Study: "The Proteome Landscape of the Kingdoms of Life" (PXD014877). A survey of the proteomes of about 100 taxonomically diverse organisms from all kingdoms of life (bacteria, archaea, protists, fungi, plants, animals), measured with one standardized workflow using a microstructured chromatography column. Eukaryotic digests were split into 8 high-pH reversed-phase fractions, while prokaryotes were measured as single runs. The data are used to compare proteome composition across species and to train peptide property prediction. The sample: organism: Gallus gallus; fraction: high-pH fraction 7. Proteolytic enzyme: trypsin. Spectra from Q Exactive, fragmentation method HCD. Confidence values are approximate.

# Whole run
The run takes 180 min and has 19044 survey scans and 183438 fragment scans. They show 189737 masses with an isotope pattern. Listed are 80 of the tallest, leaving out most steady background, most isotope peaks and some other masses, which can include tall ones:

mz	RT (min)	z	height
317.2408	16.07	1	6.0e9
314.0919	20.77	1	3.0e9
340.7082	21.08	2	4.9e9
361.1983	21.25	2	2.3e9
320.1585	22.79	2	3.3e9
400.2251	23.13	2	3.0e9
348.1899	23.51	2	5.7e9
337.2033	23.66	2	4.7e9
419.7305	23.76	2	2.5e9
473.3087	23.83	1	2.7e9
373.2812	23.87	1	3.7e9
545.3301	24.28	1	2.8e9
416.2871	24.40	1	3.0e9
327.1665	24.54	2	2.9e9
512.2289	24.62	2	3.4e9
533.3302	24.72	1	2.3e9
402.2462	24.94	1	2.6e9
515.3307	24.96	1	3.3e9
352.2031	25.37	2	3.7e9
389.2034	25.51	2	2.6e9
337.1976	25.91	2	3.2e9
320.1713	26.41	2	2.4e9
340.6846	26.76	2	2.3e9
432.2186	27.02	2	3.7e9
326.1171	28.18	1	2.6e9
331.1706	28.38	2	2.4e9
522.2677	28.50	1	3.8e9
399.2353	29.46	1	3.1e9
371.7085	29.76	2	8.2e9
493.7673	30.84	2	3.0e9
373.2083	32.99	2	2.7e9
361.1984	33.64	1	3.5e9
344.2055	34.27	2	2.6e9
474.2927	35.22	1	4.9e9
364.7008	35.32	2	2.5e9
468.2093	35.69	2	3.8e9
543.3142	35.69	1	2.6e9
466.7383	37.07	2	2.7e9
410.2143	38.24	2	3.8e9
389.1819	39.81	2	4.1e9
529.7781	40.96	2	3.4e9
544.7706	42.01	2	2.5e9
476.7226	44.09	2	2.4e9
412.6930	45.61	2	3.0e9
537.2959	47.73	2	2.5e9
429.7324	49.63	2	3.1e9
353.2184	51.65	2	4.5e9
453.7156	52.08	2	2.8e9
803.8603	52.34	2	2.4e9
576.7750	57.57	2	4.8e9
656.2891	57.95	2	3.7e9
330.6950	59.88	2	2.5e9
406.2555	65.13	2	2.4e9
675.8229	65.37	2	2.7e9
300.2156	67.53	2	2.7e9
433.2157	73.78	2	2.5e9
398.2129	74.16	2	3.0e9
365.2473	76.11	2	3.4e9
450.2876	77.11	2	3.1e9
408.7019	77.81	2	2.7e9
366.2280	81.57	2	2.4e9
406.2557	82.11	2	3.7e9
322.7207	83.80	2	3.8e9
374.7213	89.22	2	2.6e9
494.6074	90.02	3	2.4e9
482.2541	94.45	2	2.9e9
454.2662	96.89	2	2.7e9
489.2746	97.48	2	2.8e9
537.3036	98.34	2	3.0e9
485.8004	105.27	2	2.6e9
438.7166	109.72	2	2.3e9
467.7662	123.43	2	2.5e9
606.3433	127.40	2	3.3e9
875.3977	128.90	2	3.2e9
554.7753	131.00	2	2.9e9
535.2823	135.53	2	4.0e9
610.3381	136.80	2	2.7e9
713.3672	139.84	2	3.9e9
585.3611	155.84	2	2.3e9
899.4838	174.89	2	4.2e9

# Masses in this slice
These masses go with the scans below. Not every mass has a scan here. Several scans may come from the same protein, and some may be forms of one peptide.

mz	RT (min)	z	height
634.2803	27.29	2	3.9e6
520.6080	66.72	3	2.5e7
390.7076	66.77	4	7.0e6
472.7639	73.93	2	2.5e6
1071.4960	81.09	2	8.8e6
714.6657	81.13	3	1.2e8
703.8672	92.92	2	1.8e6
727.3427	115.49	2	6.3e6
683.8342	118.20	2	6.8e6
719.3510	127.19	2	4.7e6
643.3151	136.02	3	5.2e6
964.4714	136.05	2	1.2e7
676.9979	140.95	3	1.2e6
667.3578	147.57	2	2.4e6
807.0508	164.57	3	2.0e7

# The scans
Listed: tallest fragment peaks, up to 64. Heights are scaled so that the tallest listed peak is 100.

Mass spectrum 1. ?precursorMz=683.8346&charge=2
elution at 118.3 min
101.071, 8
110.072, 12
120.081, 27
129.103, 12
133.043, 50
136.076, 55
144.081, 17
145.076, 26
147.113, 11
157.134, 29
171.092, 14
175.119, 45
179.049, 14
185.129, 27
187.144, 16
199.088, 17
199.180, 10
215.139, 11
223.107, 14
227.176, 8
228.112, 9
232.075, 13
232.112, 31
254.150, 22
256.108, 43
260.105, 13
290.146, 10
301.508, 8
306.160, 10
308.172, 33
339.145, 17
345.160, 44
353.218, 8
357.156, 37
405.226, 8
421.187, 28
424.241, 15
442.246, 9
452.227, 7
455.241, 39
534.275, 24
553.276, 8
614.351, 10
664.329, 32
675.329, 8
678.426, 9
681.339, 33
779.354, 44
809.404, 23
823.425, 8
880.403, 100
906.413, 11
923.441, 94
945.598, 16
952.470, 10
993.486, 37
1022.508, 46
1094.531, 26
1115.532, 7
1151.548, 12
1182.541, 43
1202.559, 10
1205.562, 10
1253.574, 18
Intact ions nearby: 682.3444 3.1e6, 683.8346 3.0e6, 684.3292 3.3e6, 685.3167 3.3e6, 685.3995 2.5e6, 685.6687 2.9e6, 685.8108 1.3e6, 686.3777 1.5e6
Candidate peptides: {"IAC[+57.0215]VNQFIMDR": 0.99}
Protein: Transportin-2 (Tnpo2, Q99LG2, Mus musculus)
Peak labels:
101.071,imm. Q
120.081,imm. F
133.043,imm. C(cam)
157.134,a_2
175.119,y_1
185.129,b_2
290.146,y_2
345.160,b_3
421.187,y_3
534.275,y_4
681.339,y_5
809.404,y_6
906.413,y_7-17
923.441,y_7
1022.508,y_8
1182.541,y_9
1253.574,y_10

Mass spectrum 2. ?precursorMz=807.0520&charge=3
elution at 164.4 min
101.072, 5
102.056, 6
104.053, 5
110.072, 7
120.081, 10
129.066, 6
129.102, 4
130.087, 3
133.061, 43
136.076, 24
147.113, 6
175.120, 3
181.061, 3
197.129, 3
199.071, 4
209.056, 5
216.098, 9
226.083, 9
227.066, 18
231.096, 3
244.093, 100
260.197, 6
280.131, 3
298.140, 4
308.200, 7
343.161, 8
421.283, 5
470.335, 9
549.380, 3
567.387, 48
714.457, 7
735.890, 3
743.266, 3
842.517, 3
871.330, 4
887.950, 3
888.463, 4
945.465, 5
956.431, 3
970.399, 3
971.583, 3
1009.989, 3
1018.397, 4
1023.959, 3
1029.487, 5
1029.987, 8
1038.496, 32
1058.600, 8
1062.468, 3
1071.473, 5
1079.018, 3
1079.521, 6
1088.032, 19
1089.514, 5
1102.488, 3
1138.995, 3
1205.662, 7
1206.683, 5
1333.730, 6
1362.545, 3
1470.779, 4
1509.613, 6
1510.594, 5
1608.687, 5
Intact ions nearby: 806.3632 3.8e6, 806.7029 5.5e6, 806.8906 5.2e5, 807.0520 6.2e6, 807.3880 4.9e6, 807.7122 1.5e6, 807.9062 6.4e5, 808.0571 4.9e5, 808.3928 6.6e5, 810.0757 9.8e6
Candidate peptides: {"DQVGEENWQQFSEQFPPLLK": 0.45, "DQVGEENWQQFSEQFPPILK": 0.45}
These differ only by I and L, which have the same mass.
Protein: Transportin-2 (Tnpo2, Q99LG2, Mus musculus)
Peak labels (best match):
101.072,imm. Q
102.056,imm. E
120.081,imm. F
129.102,y_1-18
130.087,y_1-17
147.113,y_1
216.098,a_2
226.083,b_2-18
227.066,b_2-17
244.093,b_2
260.197,y_2
308.200,int PPL
343.161,b_3
421.283,int PPLL
470.335,y_4
567.387,y_5
714.457,y_6
842.517,y_7
1058.600,y_9
1205.662,y_10
1333.730,y_11

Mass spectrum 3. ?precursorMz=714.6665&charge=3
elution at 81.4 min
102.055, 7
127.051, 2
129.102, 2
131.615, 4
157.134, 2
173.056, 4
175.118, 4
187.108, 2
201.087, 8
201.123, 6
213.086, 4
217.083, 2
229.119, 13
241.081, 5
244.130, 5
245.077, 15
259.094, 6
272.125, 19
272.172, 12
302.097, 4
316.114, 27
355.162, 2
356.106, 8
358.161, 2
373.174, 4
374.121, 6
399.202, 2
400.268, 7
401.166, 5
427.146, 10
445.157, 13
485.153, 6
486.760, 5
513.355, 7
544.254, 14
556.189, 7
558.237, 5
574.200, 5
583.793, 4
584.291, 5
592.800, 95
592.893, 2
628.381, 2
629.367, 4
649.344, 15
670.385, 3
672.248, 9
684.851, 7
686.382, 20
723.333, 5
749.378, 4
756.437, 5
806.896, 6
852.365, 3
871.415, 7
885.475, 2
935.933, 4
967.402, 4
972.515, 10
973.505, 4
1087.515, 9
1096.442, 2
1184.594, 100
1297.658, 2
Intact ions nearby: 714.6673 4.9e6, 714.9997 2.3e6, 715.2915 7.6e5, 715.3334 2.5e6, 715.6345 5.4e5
Candidate peptides: none found

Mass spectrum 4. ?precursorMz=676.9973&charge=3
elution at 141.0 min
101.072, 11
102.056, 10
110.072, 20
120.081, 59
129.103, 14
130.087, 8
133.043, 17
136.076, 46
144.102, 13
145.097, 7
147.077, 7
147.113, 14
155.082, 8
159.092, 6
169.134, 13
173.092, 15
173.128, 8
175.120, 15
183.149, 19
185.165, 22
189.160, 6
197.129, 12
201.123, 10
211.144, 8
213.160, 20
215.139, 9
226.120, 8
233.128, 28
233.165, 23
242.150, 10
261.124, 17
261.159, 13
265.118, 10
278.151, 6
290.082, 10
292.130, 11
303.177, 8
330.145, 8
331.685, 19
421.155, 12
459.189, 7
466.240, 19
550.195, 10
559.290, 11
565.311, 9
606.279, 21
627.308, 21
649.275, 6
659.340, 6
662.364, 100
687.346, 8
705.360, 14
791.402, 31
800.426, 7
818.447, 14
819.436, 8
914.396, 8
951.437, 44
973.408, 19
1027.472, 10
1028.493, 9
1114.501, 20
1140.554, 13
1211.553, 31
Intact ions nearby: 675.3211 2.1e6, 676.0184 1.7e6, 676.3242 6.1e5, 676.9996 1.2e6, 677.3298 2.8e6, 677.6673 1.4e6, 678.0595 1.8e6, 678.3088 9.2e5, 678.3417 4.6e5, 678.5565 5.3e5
Candidate peptides: {"TALQSGFLPYC[+57.0215]EPVYQR": 0.99}
Protein: Transportin-2 (Tnpo2, Q99LG2, Mus musculus) (or a close relative)
Peak labels:
101.072,imm. Q
102.056,imm. E
120.081,imm. F
133.043,imm. C(cam)
136.076,imm. Y
145.097,a_2
155.082,b_2-18
169.134,int PV-28
173.092,b_2
175.120,y_1
183.149,int LP-28
197.129,int PV
211.144,int LP
233.128,int PY-28
233.165,int FL-28
242.150,int LQ
261.124,int PY
261.159,int FL
290.082,int C[+57.0215]E
292.130,int YQ
303.177,y_2
331.685,y_5^2
421.155,int PYC[+57.0215]
466.240,y_3
550.195,int PYC[+57.0215]E
565.311,y_4
606.279,y_9^2
662.364,y_5
687.346,b_7-18
705.360,b_7
791.402,y_6
800.426,b_8-18
818.447,b_8
951.437,y_7
1114.501,y_8
1211.553,y_9

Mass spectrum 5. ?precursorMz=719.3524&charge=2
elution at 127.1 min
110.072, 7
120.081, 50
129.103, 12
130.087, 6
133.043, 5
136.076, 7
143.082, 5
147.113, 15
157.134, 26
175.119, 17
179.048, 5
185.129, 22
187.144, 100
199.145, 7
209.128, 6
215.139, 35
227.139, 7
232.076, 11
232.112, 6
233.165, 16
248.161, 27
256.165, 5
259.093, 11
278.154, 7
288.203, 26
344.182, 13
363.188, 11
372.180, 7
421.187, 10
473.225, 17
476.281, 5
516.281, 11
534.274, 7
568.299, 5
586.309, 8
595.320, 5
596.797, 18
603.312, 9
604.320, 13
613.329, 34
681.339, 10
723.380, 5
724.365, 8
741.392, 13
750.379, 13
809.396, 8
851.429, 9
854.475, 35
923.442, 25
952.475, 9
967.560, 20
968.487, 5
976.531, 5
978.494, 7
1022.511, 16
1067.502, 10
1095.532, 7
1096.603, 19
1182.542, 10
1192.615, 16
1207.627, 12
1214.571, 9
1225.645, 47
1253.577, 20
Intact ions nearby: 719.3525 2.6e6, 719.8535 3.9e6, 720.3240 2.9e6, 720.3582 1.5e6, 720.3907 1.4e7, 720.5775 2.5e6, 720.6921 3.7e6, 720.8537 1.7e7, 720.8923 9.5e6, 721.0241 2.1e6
Against scan 1, this peptide measures about 71.04 Da heavier. The peaks in common include scan 1's y_3, y_4, y_5, y_6, y_7, y_8, y_9 and y_10. Shifted by that mass: that scan's b_2 to 256.165 (b_3 here).
Candidate peptides: {"AIAC[+57.0215]VNQFIMDR": 0.99}
Protein: Transportin-2 (Tnpo2, Q99LG2, Mus musculus)
Peak labels:
120.081,imm. F
133.043,imm. C(cam)
157.134,a_2
175.119,y_1
185.129,b_2
256.165,b_3
421.187,y_3
534.274,y_4
681.339,y_5
809.396,y_6
923.442,y_7
1022.511,y_8
1182.542,y_9
1253.577,y_10

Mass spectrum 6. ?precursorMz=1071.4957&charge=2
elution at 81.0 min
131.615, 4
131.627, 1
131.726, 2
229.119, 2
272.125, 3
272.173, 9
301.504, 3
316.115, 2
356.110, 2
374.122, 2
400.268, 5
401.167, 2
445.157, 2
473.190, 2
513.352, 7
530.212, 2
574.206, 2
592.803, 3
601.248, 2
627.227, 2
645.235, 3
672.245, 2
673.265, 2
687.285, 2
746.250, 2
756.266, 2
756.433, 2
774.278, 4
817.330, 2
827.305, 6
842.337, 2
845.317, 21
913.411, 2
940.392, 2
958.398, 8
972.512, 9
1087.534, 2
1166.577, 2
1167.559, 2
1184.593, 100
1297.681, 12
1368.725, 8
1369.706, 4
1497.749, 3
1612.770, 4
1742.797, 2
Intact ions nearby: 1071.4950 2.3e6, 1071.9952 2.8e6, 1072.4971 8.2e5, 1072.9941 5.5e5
Candidate peptides: no confident match

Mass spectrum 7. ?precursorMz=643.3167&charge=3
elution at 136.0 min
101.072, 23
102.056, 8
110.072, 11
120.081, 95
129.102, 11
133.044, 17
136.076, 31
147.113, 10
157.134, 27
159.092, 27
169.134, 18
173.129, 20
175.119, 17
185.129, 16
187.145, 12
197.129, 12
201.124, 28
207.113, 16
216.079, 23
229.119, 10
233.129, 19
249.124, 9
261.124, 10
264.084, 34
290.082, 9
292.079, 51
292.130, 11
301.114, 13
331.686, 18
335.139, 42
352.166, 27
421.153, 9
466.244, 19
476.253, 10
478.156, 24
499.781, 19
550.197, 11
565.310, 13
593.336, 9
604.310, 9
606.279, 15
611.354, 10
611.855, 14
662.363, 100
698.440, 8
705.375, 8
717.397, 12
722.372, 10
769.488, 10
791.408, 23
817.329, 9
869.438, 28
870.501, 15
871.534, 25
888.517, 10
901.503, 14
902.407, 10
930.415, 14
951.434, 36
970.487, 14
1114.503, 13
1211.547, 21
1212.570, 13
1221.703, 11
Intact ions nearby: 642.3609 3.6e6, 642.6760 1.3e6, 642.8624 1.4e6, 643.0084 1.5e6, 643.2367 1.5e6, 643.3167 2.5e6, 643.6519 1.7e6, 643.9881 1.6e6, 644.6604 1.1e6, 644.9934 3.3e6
Compared with scan 4, this peptide measures about 101.04 Da lighter. Shared peaks include scan 4's y_4, y_5, y_5^2, y_6, y_7, y_8, y_9 and y_9^2. Moved by the same mass: that scan's b_7 to 604.310 (b_6 here), b_8 to 717.397 (b_7 here).
Candidate peptides: {"ALQSGFLPYC[+57.0215]EPVYQR": 0.99}
Protein: Transportin-2 (Tnpo2, Q99LG2, Mus musculus) (or a close relative)
Peak labels:
101.072,imm. Q
102.056,imm. E
120.081,imm. F
133.044,imm. C(cam)
136.076,imm. Y
157.134,a_2
175.119,y_1
185.129,b_2
292.130,int SGF
331.686,y_5^2
421.153,int PYC[+57.0215]
466.244,y_3
550.197,int PYC[+57.0215]E
565.310,y_4
604.310,b_6
606.279,y_9^2
662.363,y_5
717.397,b_7
791.408,y_6
951.434,y_7
1114.503,y_8
1211.547,y_9

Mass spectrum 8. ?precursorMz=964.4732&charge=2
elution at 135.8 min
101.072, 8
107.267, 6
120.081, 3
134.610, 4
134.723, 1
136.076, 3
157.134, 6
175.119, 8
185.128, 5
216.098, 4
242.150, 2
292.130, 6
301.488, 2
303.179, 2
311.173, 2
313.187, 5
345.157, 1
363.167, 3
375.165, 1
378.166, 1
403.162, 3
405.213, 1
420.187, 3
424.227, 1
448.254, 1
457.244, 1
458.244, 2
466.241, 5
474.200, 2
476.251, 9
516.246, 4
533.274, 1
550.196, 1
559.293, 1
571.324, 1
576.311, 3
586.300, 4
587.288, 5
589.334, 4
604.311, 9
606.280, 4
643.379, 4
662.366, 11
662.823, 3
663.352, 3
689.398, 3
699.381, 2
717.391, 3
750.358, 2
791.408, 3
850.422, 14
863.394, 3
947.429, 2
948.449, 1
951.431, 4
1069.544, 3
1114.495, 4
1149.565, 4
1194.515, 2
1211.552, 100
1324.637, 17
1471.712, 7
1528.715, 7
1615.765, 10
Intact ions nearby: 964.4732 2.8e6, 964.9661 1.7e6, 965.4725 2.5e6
The same neutral mass as scan 7, at another charge and at about the same time. The peaks in common include scan 7's y_1, y_3, y_5, y_6, y_7, y_8, y_9 and y_9^2.
Candidate peptides: {"ALQSGFLPYC[+57.0215]EPVYQR": 0.99}
Protein: Transportin-2 (Tnpo2, Q99LG2, Mus musculus) (or a close relative)
Peak labels:
101.072,imm. Q
120.081,imm. F
136.076,imm. Y
157.134,a_2
175.119,y_1
185.128,b_2
216.098,int QS
242.150,int LQ
292.130,int YQ
303.179,y_2
313.187,b_3
405.213,int SGFL
420.187,int QSGF
457.244,b_5
466.241,y_3
550.196,int PYC[+57.0215]E
576.311,a_6
586.300,b_6-18
587.288,b_6-17
604.311,b_6
606.280,y_9^2
662.366,y_5
662.823,y_10^2
689.398,a_7
699.381,b_7-18
717.391,b_7
791.408,y_6
863.394,y_14-18^2
951.431,y_7
1114.495,y_8
1194.515,y_9-17
1211.552,y_9
1324.637,y_10
1471.712,y_11
1528.715,y_12
1615.765,y_13

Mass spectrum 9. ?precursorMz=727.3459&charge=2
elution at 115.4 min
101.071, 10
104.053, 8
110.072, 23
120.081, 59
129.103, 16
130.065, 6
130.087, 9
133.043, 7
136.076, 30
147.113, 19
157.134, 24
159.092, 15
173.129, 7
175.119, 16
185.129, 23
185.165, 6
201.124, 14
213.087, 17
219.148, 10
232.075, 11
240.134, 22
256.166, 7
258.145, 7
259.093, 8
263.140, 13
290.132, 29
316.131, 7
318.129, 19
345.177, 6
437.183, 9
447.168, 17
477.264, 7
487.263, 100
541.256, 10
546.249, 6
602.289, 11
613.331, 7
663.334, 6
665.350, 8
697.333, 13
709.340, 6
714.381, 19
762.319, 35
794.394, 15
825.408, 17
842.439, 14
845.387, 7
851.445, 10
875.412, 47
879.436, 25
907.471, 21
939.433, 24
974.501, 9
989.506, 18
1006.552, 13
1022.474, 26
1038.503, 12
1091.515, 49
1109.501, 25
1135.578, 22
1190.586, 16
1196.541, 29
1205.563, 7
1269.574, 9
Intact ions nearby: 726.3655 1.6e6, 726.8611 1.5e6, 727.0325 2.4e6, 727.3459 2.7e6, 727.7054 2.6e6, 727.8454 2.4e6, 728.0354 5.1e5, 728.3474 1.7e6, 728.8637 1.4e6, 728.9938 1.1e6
Against scan 5, the neutral mass is about 15.99 Da heavier. Recurring here: that scan's b_2, b_3 and y_1. Shifted by that mass: that scan's y_3 to 437.183, y_5 to 697.333, y_7 to 939.433, y_8 to 1038.503, y_10 to 1269.574.
Candidate peptides: {"AIAC[+57.0215]VNQFIM[+15.9949]DR": 0.90}
Protein: Transportin-2 (Tnpo2, Q99LG2, Mus musculus)
Peak labels:
101.071,imm. Q
104.053,imm. M
120.081,imm. F
133.043,imm. C(cam)
157.134,a_2
175.119,y_1
185.129,b_2
256.166,b_3
437.183,y_3
697.333,y_5
939.433,y_7
974.501,y_8-64
1038.503,y_8
1269.574,y_10

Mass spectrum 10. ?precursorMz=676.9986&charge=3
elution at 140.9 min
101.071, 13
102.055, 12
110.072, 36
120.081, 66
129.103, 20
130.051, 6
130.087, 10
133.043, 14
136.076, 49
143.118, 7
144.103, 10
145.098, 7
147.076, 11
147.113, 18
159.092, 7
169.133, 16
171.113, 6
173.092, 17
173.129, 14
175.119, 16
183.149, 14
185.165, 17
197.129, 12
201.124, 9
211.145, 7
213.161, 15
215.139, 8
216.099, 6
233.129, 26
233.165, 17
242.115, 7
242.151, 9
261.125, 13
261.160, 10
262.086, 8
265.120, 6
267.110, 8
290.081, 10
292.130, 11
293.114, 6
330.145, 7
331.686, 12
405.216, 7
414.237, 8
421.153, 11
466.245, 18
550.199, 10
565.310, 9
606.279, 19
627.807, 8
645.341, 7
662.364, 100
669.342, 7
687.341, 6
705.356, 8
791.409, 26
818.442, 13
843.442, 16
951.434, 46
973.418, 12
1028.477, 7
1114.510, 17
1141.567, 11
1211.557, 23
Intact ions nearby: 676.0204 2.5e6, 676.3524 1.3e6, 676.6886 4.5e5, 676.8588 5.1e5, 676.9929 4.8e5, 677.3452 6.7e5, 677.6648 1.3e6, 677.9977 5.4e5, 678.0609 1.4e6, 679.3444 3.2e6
The same precursor as scan 4 and at about the same time. Shared peaks include that scan's y_4, y_5, y_5^2, y_6, y_7, y_8, y_9 and y_9^2.
Candidate peptides: {"TALQSGFLPYC[+57.0215]EPVYQR": 0.99}
Protein: Transportin-2 (Tnpo2, Q99LG2, Mus musculus) (or a close relative)
Peak labels:
101.071,imm. Q
102.055,imm. E
120.081,imm. F
133.043,imm. C(cam)
136.076,imm. Y
145.098,a_2
169.133,int PV-28
173.092,b_2
175.119,y_1
183.149,int LP-28
197.129,int PV
211.145,int LP
216.099,int QS
233.129,int PY-28
233.165,int FL-28
242.151,int LQ
261.125,int PY
261.160,int FL
262.086,int C[+57.0215]E-28
290.081,int C[+57.0215]E
292.130,int YQ
331.686,y_5^2
405.216,int SGFL
414.237,b_4
421.153,int PYC[+57.0215]
466.245,y_3
550.199,int PYC[+57.0215]E
565.310,y_4
606.279,y_9^2
645.341,y_5-17
662.364,y_5
687.341,b_7-18
705.356,b_7
791.409,y_6
818.442,b_8
951.434,y_7
1114.510,y_8
1211.557,y_9

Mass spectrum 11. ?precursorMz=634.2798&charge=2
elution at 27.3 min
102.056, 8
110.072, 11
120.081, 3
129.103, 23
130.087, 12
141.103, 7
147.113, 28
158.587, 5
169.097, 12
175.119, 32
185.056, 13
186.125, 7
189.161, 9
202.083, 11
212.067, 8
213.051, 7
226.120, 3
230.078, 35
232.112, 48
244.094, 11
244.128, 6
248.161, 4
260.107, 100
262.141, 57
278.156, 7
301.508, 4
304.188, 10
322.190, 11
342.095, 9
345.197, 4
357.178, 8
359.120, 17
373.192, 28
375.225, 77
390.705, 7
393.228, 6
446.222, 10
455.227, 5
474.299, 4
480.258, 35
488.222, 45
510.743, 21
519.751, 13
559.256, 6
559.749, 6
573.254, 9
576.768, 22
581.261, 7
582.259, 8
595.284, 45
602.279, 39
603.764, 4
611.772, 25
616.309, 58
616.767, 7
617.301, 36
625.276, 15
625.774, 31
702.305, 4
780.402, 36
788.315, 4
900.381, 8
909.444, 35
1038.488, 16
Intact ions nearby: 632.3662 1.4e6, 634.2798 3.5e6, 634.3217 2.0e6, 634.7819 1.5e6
Candidate peptides: {"DNEEK[+57.0215]DSAFR": 0.75}
Protein: Transportin-2 (Tnpo2, Q99LG2, Mus musculus) (or a close relative), if the peptide is right
Peak labels:
102.056,imm. E
120.081,imm. F
175.119,y_1
202.083,a_2
212.067,b_2-18
213.051,b_2-17
230.078,b_2
322.190,y_2
342.095,b_3-17
359.120,b_3
390.705,y_6^2
393.228,y_3
446.222,y_7-18^2
455.227,y_7^2
480.258,y_4
510.743,y_8-18^2
519.751,y_8^2
576.768,y_9^2
595.284,y_5
625.276,parent-18^2
625.774,parent-17^2
780.402,y_6
788.315,b_6
909.444,y_7
1038.488,y_8

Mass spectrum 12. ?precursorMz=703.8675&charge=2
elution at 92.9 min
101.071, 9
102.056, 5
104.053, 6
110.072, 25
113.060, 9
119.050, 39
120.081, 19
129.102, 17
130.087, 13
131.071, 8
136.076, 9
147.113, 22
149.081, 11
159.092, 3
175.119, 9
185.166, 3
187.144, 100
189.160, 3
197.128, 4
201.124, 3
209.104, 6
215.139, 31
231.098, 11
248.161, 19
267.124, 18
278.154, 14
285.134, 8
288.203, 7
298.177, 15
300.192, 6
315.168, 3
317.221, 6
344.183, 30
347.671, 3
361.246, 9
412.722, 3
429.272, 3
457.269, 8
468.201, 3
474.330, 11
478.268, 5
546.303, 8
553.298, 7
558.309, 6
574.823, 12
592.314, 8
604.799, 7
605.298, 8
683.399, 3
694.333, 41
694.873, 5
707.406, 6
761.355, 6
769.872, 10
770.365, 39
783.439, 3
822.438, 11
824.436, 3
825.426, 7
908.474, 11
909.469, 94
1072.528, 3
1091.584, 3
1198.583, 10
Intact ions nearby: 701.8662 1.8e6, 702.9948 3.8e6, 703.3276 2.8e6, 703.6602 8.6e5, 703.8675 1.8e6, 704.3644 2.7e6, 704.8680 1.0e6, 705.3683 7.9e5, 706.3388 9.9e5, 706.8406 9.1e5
Candidate peptides: unassigned

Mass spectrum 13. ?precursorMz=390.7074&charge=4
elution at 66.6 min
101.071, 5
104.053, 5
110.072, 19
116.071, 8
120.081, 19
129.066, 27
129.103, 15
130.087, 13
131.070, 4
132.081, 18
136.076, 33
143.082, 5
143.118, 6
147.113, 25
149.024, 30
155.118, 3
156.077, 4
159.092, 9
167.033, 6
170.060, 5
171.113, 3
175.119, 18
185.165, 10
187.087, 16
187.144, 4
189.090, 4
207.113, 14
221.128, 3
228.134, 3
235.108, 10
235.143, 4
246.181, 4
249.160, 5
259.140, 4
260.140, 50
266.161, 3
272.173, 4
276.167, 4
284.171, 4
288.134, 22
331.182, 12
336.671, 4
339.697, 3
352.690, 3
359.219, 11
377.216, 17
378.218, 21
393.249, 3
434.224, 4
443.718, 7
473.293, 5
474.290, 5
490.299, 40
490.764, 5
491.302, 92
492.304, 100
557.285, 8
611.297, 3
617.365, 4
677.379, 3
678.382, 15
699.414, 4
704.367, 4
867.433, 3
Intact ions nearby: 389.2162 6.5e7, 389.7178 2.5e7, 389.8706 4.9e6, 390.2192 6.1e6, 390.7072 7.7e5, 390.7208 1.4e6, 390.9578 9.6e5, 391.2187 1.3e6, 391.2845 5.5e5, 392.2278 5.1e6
Candidate peptides: {"AYVIGGLVDHNHHK": 0.90}
Protein: tRNA methyltransferase 10 homolog A (TRMT10A, A0A8V0XDS9)
Peak labels:
110.072,imm. H
129.103,y_1-18
130.087,y_1-17
136.076,imm. Y
147.113,y_1
207.113,a_2
235.108,b_2
266.161,y_2-18
284.171,y_2
336.671,y_5^2
443.718,y_7^2
557.285,y_10^2

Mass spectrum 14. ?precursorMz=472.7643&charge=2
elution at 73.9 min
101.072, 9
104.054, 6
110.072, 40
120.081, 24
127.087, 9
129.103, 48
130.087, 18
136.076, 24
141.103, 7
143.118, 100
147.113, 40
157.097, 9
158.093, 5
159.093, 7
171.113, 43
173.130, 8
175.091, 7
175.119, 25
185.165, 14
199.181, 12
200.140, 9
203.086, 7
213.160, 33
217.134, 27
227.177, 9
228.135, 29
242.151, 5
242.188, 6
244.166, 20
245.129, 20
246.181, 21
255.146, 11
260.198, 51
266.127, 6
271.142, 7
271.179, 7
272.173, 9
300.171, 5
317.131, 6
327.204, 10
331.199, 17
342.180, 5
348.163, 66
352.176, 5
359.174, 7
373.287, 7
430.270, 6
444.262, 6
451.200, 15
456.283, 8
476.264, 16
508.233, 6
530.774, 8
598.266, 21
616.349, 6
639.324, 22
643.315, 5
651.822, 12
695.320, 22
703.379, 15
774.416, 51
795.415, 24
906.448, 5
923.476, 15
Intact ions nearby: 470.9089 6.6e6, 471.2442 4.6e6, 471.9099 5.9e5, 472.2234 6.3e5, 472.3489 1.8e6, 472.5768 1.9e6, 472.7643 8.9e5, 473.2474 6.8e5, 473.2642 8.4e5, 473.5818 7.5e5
Candidate peptides: {"AVASWVSPK": 0.99}
Protein: Transportin-2 (Tnpo2, Q99LG2, Mus musculus)
Peak labels:
129.103,y_1-18
130.087,y_1-17
143.118,a_2
147.113,y_1
159.093,imm. W
171.113,b_2
242.151,b_3
244.166,y_2
331.199,y_3
430.270,y_4
616.349,y_5
703.379,y_6
774.416,y_7

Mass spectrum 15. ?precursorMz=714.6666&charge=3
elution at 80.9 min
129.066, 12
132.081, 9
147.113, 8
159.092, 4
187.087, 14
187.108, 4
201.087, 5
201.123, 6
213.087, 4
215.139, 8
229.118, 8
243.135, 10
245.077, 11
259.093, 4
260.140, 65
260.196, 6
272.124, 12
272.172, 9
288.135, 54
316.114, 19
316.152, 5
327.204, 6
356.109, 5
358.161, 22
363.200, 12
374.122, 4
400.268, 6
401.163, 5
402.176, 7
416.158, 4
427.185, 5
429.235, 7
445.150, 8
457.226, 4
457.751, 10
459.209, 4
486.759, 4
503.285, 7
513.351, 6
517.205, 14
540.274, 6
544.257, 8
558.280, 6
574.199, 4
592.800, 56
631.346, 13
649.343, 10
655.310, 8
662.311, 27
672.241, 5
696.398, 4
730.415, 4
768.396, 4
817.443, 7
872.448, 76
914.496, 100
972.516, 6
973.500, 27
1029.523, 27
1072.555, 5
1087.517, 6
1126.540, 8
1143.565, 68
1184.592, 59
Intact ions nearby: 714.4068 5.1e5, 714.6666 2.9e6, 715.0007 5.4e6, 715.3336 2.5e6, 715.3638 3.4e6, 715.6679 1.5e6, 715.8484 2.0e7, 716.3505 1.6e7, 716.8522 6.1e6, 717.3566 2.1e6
Candidate peptides: {"GDVEEDE[+14.0157]AVPDSEQDIKPR": 0.10, "GDVEE[+14.0157]DEAVPDSEQDIKPR": 0.10, "GDVEED[+14.0157]EAVPDSEQDIKPR": 0.10}
The doubt is over which residue is modified.
Protein: Transportin-2 (Tnpo2, Q99LG2, Mus musculus), if the peptide is right
Peak labels (best match):
272.124,b_3
272.172,y_2
400.268,y_3
401.163,b_4
486.759,y_8^2
513.351,y_4
592.800,y_10^2
972.516,y_8
1184.592,y_10

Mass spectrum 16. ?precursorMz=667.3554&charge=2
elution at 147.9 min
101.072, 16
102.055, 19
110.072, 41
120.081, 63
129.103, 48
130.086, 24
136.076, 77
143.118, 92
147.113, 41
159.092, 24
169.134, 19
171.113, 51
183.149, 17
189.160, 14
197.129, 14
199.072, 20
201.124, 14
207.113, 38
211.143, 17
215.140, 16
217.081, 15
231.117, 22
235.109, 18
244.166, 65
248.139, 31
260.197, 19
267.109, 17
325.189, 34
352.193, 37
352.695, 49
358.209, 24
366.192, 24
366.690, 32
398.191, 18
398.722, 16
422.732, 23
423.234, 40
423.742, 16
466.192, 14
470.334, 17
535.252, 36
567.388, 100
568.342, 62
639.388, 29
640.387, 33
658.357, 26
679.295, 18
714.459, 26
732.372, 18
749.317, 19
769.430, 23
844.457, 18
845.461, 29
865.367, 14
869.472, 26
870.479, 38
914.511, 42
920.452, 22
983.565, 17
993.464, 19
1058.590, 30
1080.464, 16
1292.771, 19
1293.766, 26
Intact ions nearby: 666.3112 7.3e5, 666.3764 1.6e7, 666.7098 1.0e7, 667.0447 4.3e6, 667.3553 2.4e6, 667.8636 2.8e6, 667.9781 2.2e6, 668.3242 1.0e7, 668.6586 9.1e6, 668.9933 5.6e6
Candidate peptides: {"QFSEQFPPLLK": 0.65, "QFSEQFPPILK": 0.25}
These differ only by I and L, which have the same mass.
Protein: Transportin-2 (Tnpo2, Q99LG2, Mus musculus)
Peak labels (best match):
101.072,a_1
102.055,imm. E
120.081,imm. F
129.103,y_1-18
130.086,y_1-17
147.113,y_1
248.139,a_2
260.197,y_2
470.334,y_4
567.388,y_5
658.357,parent-18^2
714.459,y_6
1058.590,y_9

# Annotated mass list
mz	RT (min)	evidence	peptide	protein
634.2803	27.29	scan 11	DNEEK[+57.0215]DSAFR (uncertain)	Tnpo2 (or a close relative), if the peptide is right
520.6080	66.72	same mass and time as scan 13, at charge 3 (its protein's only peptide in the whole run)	AYVIGGLVDHNHHK	TRMT10A (rests on one peptide)
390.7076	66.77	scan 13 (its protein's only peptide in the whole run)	AYVIGGLVDHNHHK	TRMT10A (rests on one peptide)
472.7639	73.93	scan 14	AVASWVSPK	Tnpo2
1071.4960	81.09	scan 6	unknown	-
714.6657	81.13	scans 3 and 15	GDVEEDE[+14.0157]AVPDSEQDIKPR (only a guess)	Tnpo2, if the peptide is right
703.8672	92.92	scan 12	unknown	-
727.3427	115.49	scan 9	AIAC[+57.0215]VNQFIM[+15.9949]DR	Tnpo2
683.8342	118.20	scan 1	IAC[+57.0215]VNQFIMDR	Tnpo2
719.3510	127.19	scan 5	AIAC[+57.0215]VNQFIMDR	Tnpo2
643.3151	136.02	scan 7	ALQSGFLPYC[+57.0215]EPVYQR	Tnpo2 (or a close relative)
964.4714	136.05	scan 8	ALQSGFLPYC[+57.0215]EPVYQR	Tnpo2 (or a close relative)
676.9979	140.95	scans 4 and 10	TALQSGFLPYC[+57.0215]EPVYQR	Tnpo2 (or a close relative)
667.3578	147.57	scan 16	QFSEQFPPLLK (I or L uncertain)	Tnpo2
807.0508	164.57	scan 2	DQVGEENWQQFSEQFPPLLK (I or L uncertain)	Tnpo2

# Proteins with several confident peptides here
- Scans 1, 2, 4, 5, 7, 8, 9, 10, 14 and 16: 7 peptides of Transportin-2 (Tnpo2, Q99LG2, Mus musculus). These scans cover residues 192-203, 592-608, 835-843 and 859-878 of its 887 residues. 2 of the peptides could also come from a close relative. Scans 11 and 15 may belong here too.